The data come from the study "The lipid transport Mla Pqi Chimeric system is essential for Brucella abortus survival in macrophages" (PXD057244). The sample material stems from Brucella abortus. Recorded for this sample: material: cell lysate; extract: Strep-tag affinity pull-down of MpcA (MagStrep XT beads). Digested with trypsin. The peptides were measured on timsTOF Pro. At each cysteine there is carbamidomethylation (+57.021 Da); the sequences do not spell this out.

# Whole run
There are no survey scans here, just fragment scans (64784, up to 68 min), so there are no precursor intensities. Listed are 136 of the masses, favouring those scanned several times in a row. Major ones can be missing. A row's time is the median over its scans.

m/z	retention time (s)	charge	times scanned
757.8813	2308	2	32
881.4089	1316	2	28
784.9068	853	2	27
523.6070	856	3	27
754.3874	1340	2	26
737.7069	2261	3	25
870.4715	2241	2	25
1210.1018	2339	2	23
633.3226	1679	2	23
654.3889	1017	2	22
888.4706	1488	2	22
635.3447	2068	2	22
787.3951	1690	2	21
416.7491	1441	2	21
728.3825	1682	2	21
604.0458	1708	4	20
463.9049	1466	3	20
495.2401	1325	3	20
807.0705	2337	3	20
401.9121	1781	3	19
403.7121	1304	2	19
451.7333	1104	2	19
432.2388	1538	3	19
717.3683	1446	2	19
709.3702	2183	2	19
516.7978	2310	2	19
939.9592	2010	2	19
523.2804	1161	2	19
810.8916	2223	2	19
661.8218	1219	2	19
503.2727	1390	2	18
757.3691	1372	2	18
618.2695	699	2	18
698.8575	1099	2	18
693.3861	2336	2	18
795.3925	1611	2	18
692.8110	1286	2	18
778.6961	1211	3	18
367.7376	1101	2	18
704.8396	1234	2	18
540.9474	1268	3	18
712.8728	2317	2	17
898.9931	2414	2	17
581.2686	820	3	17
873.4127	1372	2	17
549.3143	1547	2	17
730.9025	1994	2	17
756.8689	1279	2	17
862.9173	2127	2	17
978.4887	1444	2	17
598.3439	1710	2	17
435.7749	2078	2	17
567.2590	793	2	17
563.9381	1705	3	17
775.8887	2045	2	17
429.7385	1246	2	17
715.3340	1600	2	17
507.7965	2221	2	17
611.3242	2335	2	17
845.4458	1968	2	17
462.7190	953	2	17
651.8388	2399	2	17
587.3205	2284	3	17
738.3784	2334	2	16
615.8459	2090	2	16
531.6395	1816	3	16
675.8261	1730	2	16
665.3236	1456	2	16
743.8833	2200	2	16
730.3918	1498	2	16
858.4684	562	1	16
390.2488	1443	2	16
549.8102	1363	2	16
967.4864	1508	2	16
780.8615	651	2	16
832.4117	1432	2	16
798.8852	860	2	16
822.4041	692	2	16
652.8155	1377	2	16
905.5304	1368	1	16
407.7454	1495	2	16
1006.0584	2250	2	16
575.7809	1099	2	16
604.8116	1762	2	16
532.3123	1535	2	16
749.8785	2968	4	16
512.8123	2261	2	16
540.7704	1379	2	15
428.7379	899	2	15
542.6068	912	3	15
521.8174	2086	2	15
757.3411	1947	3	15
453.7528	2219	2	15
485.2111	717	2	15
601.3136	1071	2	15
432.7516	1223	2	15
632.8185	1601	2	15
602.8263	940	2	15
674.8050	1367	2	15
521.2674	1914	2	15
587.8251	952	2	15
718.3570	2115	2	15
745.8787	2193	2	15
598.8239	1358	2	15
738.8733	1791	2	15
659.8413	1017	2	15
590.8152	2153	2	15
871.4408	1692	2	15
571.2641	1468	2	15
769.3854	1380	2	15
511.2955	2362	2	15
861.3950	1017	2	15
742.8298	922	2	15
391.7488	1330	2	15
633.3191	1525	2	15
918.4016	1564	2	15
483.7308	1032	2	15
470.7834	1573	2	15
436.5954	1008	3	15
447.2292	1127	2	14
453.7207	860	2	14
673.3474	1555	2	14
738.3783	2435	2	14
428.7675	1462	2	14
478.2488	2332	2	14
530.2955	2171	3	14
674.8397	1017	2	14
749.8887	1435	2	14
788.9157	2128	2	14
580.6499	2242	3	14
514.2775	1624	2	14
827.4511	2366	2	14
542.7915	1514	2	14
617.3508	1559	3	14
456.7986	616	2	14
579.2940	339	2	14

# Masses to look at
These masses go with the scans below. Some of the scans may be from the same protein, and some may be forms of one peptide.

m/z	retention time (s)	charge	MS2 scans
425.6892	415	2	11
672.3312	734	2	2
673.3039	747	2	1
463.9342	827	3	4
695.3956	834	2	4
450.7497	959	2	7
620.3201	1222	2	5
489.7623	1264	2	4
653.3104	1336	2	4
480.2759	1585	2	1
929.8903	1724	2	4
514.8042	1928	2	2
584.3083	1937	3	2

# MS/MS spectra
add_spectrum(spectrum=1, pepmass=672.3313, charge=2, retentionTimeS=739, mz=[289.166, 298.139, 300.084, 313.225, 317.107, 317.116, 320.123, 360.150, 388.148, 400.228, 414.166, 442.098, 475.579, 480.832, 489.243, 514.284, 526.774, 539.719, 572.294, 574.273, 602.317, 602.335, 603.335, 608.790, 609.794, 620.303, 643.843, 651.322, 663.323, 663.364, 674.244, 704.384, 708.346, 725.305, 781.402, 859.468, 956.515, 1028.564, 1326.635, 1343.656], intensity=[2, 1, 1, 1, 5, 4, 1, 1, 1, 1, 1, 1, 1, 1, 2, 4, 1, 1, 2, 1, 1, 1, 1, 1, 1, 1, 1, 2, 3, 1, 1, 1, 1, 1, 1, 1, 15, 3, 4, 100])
Assignment: SNDAPEKIAENR 99%
Protein: Purine nucleoside phosphorylase (BruAb1_1519, Q57BY7)
Interpreted peaks:
y2 289.17
internal APE 298.14
b3-NH3 300.08
internal KIA 313.23
b3 317.11
a4 360.15
b4 388.15
y4 489.24
y9 2+ 514.28
y5 602.32
y11-NH3 2+ 620.30
p-H2O 2+ 663.32
b7-NH3 725.31
y7 859.47
y8 956.52
p 1343.66

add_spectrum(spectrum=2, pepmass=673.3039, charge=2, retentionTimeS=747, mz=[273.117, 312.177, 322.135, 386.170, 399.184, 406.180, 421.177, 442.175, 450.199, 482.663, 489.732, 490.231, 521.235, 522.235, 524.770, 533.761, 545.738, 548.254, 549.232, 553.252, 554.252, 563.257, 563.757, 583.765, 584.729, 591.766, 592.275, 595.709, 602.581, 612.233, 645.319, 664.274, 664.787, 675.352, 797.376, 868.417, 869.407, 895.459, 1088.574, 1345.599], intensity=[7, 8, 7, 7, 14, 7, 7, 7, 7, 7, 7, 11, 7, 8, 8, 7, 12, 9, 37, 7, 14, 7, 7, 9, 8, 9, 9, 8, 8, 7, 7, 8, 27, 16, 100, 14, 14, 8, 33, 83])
Assignment: YGEQAPQMEHR 99%
Protein: histidine kinase (BruAb1_0632, Q57EC7)
Interpreted peaks:
y2 312.18
a3 322.14
internal GEQA 386.17
y6 2+ 399.18
y8-H2O 2+ 489.73
y8-NH3 2+ 490.23
a5 521.24
b5 549.23
y4-H2O 554.25
y9 2+ 563.26
y9 2+ isotope 563.76
y10 2+ 591.77
p-NH3 2+ 664.79
y6 797.38
y7 868.42
p 1345.60

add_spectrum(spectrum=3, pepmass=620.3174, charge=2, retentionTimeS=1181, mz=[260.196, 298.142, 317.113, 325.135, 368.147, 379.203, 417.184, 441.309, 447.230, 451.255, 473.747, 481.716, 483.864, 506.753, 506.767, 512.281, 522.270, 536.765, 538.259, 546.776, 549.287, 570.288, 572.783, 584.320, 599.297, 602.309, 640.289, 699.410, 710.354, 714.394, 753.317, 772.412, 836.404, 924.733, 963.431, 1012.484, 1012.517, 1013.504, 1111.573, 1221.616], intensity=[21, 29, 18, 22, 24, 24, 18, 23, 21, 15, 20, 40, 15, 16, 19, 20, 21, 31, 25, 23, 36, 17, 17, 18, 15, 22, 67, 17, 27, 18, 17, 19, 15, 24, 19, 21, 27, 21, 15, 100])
Assignment: QVSDNIAHDLK 90%
Protein: histidine kinase (BruAb1_0632, Q57EC7)
Interpreted peaks:
y2 260.20
b3-NH3 298.14
b9-H2O 2+ 481.72
y9 2+ 506.75
y4 512.28
b10-H2O 2+ 538.26
b6-NH3 640.29
b7-H2O 710.35
y9 1012.52
y10 1111.57

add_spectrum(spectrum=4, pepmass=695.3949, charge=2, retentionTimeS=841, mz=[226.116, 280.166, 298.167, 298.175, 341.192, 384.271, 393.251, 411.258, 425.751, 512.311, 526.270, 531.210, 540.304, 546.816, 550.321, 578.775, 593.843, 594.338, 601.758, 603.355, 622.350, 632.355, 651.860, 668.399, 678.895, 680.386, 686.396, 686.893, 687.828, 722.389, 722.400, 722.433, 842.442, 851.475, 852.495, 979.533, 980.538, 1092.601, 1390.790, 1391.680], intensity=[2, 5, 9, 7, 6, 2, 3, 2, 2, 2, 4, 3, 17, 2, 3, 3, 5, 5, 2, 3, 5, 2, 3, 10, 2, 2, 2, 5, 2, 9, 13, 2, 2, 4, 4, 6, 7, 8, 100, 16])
Assignment: SPLLEKPVGQHGK 99%
Protein: Purine nucleoside phosphorylase (BruAb1_1519, Q57BY7)
Interpreted peaks:
b3-H2O 280.17
b3 298.18
y3 341.19
b4-H2O 393.25
b4 411.26
y8 2+ 425.75
a5 512.31
y5 526.27
b5 540.30
y10 2+ 546.82
b11 2+ 593.84
y11-H2O 2+ 594.34
y11 2+ 603.36
b12 2+ 622.35
b6 668.40
p-H2O 2+ 686.40
p-NH3 2+ 686.89
y7 722.39
y9 979.53
y10 1092.60

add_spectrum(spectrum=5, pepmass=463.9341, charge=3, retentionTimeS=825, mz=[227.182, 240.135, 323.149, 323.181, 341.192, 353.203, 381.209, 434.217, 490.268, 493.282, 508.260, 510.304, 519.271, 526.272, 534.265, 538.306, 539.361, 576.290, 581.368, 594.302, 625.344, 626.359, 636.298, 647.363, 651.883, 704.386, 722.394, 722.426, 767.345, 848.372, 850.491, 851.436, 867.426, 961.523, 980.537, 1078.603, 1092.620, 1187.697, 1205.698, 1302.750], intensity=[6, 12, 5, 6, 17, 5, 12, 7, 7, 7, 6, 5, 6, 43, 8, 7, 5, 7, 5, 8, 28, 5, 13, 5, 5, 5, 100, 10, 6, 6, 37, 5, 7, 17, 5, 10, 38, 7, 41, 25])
Same neutral mass as scan 4, in a different charge state and at about the same time. Recurring here: that scan's y3, y5, y7 and y10.
Assignment: SPLLEKPVGQHGK 99%
Protein: Purine nucleoside phosphorylase (BruAb1_1519, Q57BY7)
Interpreted peaks:
y3-H2O 323.18
y3 341.19
y9 2+ 490.27
internal PVGQH 519.27
y5 526.27
y10-NH3 2+ 538.31
internal PVGQHG 576.29
internal PLLEK 581.37
y6 625.34
y12 2+ 651.88
y7 722.39
y8 850.49
y9-H2O 961.52
y10 1092.62
y11-H2O 1187.70
y11 1205.70
y12 1302.75

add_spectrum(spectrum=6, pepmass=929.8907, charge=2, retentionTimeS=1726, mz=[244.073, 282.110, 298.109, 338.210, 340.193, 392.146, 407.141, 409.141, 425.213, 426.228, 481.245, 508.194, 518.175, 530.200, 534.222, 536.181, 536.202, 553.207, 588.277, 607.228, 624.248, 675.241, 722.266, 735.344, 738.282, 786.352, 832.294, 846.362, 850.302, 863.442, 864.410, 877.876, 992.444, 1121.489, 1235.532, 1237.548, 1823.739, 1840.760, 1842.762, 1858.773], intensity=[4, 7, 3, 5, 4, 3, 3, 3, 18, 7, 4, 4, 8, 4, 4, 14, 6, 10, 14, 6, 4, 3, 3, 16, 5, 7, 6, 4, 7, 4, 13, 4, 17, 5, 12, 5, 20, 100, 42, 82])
Assignment: QCTYANEEQFYSYR 99%
Protein: Purine nucleoside phosphorylase (BruAb1_1519, Q57BY7)
Interpreted peaks:
y3 425.21
internal EEQF 534.22
b4-NH3 536.18
b4 553.21
y4 588.28
b5 624.25
y5 735.34
b6 738.28
b7-NH3 850.30
y7 992.44
y8 1121.49
y9 1235.53
p 1858.77

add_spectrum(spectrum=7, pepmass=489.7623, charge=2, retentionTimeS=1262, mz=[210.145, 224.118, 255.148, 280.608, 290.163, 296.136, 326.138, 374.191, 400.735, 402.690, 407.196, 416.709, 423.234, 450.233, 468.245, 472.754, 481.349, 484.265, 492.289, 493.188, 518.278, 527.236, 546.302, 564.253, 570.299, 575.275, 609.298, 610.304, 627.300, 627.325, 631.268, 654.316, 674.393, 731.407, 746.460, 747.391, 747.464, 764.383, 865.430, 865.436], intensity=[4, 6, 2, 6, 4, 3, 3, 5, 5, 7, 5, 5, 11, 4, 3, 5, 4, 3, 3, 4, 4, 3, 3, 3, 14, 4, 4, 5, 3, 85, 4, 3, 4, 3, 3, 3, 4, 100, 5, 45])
Assignment: ITHGFFTR 99%
Protein: Purine nucleoside phosphorylase (BruAb1_1519, Q57BY7)
Interpreted peaks:
internal THG 296.14
y3 423.23
y4 570.30
y5 627.33
y6 764.38
y7 865.43

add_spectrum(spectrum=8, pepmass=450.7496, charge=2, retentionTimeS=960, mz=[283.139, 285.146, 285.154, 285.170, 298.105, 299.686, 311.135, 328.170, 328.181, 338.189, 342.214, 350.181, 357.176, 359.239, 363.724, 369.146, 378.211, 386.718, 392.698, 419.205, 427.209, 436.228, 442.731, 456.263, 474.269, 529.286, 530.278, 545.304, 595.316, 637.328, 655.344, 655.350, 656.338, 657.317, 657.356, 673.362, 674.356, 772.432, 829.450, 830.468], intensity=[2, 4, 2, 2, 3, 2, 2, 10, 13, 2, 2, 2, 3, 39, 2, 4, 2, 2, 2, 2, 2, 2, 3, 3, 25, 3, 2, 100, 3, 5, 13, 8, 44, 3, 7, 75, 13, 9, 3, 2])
Assignment: AGVQADALR 99%
Protein: Purine nucleoside phosphorylase (BruAb1_1519, Q57BY7)
Interpreted peaks:
internal GVQ 285.15
y6-H2O 2+ 328.18
y3-NH3 342.21
y3 359.24
y7-NH3 2+ 378.21
y7 2+ 386.72
y4 474.27
y5 545.30
y6-H2O 655.35
y6-NH3 656.34
y6 673.36
y7 772.43
y8 829.45

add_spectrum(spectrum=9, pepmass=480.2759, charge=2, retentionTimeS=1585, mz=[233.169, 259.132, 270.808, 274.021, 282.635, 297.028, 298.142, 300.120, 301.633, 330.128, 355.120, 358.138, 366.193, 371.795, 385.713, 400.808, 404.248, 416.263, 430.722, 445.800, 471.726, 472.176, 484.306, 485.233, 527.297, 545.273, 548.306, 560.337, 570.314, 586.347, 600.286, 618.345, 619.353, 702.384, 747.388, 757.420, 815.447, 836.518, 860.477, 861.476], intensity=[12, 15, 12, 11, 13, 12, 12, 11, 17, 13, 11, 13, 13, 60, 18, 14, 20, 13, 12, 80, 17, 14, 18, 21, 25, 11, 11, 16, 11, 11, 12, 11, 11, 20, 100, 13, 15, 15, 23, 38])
Assignment: VIEDVLSGK 85%
Protein: Bifunctional uridylyltransferase/uridylyl-removing enzyme (glnD, Q57FN0)
Interpreted peaks:
y4 404.25
y6 618.35
y7 747.39
y8 860.48

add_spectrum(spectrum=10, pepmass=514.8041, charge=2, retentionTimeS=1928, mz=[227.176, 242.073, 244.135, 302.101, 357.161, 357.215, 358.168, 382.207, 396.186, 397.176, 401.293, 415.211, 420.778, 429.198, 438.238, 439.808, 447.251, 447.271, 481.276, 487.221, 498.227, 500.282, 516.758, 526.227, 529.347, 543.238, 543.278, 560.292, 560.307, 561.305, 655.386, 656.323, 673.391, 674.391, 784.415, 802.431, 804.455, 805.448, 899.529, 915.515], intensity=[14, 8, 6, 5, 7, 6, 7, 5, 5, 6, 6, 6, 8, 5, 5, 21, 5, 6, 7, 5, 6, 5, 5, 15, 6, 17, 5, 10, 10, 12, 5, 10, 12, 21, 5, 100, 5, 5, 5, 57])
Assignment: ILELNEGLK 99%
Protein: histidine kinase (BruAb1_0632, Q57EC7)
Interpreted peaks:
b2 227.18
y5-NH3 543.28
y5 560.31
y6 673.39
y7-H2O 784.42
y7 802.43
y8 915.52

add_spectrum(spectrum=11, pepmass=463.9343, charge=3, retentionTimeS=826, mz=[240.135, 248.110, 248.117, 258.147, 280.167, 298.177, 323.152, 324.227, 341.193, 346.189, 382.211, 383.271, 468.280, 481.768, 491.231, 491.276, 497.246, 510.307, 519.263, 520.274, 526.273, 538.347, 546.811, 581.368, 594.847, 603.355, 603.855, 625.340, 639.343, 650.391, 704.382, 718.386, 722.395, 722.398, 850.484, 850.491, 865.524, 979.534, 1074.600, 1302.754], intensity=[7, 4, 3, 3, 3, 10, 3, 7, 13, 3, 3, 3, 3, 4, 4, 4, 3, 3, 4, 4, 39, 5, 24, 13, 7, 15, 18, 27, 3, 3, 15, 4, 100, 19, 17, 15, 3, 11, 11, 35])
The same precursor as scan 5 and at about the same time. The peaks in common include that scan's y3, y5, y6, y7, y8 and y12.
Assignment: SPLLEKPVGQHGK 99%
Protein: Purine nucleoside phosphorylase (BruAb1_1519, Q57BY7)
Interpreted peaks:
internal EK-H2O 240.14
internal EK 258.15
b3-H2O 280.17
b3 298.18
internal PLL 324.23
y3 341.19
internal PVGQ 382.21
internal LEKP 468.28
y5 526.27
y10 2+ 546.81
internal PLLEK 581.37
y11-NH3 2+ 594.85
y11 2+ 603.36
y11 2+ isotope 603.86
y6 625.34
b6-H2O 650.39
y7 722.40
y8 850.49
y9 979.53
y10-H2O 1074.60
y12 1302.75

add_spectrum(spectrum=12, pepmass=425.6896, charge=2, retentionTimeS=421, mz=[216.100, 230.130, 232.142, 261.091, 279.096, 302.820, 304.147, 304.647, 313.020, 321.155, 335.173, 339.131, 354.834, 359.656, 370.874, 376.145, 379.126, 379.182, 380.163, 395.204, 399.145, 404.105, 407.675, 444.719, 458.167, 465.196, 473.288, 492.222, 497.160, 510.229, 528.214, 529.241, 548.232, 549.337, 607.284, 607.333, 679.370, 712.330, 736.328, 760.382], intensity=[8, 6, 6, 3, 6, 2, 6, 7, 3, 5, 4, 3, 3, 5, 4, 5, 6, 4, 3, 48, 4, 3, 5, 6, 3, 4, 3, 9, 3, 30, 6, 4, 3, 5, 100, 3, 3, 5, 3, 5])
Assignment: NEPDYGR 99%
Protein: Purine nucleoside phosphorylase (BruAb1_1519, Q57BY7)
Interpreted peaks:
a2 216.10
y2 232.14
internal DY 279.10
y5 2+ 304.15
y3 395.20
y4-H2O 492.22
y4 510.23
y5 607.28
y6 736.33

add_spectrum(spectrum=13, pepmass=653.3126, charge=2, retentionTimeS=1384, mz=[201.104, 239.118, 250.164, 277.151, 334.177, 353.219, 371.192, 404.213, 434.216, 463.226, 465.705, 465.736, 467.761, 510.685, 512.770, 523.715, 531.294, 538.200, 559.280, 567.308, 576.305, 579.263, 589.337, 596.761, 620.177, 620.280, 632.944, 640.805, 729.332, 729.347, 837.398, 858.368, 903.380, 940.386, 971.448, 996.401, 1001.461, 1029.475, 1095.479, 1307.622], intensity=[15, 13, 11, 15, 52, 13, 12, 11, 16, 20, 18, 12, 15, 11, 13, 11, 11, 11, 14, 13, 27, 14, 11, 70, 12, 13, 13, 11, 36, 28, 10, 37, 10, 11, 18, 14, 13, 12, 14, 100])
Assignment: LPVNGSGDEFDR 65%; alternatively IYGIEPGNDGNR picked at isotope +1 10%
The evidence is split between these peptides.
Protein: histidine kinase (BruAb1_0632, Q57EC7), if the peptide is right
Interpreted peaks (best match):
y11 2+ 596.76
y9 996.40
y10 1095.48

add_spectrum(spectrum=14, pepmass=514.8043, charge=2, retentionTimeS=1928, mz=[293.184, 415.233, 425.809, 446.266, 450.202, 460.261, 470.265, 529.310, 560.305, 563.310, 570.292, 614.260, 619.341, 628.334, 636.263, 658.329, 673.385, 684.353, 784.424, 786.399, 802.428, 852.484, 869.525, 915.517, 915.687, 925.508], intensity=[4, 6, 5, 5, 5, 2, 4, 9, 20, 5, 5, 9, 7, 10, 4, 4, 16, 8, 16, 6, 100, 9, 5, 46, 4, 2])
Same precursor as scan 10 and at about the same time. The peaks in common include that scan's y5, y6, y7 and y8.
Assignment: ILELNEGLK 99%
Protein: histidine kinase (BruAb1_0632, Q57EC7)
Interpreted peaks:
y4 446.27
internal LELN 470.27
y5 560.31
y6 673.39
y7-H2O 784.42
y7 802.43
y8 915.52

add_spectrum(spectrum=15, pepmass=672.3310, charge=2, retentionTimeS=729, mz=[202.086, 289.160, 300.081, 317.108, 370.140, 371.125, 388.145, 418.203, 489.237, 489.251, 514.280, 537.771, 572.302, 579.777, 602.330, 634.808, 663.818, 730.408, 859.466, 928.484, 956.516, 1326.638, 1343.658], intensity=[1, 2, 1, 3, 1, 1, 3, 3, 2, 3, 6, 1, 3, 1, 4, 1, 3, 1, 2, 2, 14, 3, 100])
Same precursor as scan 1 and at about the same time. The peaks in common include that scan's b3, b4, y2, y4, y5, y7, y8 and y9 2+.
Assignment: SNDAPEKIAENR 99%
Protein: Purine nucleoside phosphorylase (BruAb1_1519, Q57BY7)
Interpreted peaks:
b2 202.09
y2 289.16
b3-NH3 300.08
b3 317.11
b4-H2O 370.14
b4-NH3 371.13
b4 388.15
y3 418.20
y4 489.24
y9 2+ 514.28
y5 602.33
p-NH3 2+ 663.82
y6 730.41
y7 859.47
y8 956.52
p 1343.66

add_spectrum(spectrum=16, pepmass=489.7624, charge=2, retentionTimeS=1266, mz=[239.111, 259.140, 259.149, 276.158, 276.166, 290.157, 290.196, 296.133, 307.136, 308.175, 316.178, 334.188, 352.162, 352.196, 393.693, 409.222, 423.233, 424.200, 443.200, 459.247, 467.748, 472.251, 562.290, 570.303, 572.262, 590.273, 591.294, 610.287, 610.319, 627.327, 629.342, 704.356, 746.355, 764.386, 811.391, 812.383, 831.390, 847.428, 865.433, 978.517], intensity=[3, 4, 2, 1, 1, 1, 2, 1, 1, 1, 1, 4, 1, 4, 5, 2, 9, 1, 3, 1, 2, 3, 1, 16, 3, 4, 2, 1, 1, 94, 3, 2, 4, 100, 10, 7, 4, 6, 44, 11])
The same precursor as scan 7 and at about the same time. Shared peaks include that scan's y3, y4, y5, y6 and y7.
Assignment: ITHGFFTR 99%
Protein: Purine nucleoside phosphorylase (BruAb1_1519, Q57BY7)
Interpreted peaks:
y2-NH3 259.14
y2 276.17
internal THG 296.13
b3-H2O 334.19
b3 352.20
b4 409.22
y3 423.23
internal THGF 443.20
y4 570.30
y5 627.33
y6 764.39
y7-H2O 847.43
y7 865.43
p 978.52

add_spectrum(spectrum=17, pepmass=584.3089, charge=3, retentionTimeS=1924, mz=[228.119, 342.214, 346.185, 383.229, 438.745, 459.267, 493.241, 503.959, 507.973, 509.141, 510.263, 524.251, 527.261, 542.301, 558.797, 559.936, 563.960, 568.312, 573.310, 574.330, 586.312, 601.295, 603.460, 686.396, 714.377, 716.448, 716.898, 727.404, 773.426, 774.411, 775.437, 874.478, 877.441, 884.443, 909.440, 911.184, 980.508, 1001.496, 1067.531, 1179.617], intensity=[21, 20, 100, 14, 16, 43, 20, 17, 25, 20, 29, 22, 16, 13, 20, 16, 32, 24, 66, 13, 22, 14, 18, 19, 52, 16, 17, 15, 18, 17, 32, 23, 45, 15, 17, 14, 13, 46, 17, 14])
Assignment: KGGVSDGIYTSLNIGNR 99%
Protein: Purine nucleoside phosphorylase (BruAb1_1519, Q57BY7)
Interpreted peaks:
b4 342.21
y3 346.19
y4 459.27
y9-H2O 2+ 510.26
y5 573.31
b7 601.30
y6 686.40
b8 714.38
y7 773.43
y8 874.48
b9 877.44

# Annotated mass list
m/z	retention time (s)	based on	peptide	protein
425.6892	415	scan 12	NEPDYGR	Purine nucleoside phosphorylase (Q57BY7)
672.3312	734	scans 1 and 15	SNDAPEKIAENR	Purine nucleoside phosphorylase (Q57BY7)
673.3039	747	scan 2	YGEQAPQMEHR	histidine kinase (Q57EC7)
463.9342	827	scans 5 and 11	SPLLEKPVGQHGK	Purine nucleoside phosphorylase (Q57BY7)
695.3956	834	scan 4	SPLLEKPVGQHGK	Purine nucleoside phosphorylase (Q57BY7)
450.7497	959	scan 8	AGVQADALR	Purine nucleoside phosphorylase (Q57BY7)
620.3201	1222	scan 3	QVSDNIAHDLK	histidine kinase (Q57EC7)
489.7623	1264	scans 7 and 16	ITHGFFTR	Purine nucleoside phosphorylase (Q57BY7)
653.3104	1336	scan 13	LPVNGSGDEFDR (uncertain)	histidine kinase (Q57EC7), if the peptide is right
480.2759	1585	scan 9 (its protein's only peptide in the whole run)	VIEDVLSGK	glnD (rests on one peptide)
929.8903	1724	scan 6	QCTYANEEQFYSYR	Purine nucleoside phosphorylase (Q57BY7)
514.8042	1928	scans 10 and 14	ILELNEGLK	histidine kinase (Q57EC7)
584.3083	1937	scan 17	KGGVSDGIYTSLNIGNR	Purine nucleoside phosphorylase (Q57BY7)

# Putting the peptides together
- Scans 1, 4, 5, 6, 7, 8, 11, 12, 15, 16 and 17: 7 peptides of Purine nucleoside phosphorylase (BruAb1_1519, Q57BY7). These scans cover residues 10-22, 24-60, 221-243 and 249-255 of its 265 residues.
- Scans 2, 3, 10 and 14: 3 peptides of histidine kinase (BruAb1_0632, Q57EC7). These scans cover residues 122-132 and 234-253 of its 467 residues. Scan 13 may belong here too.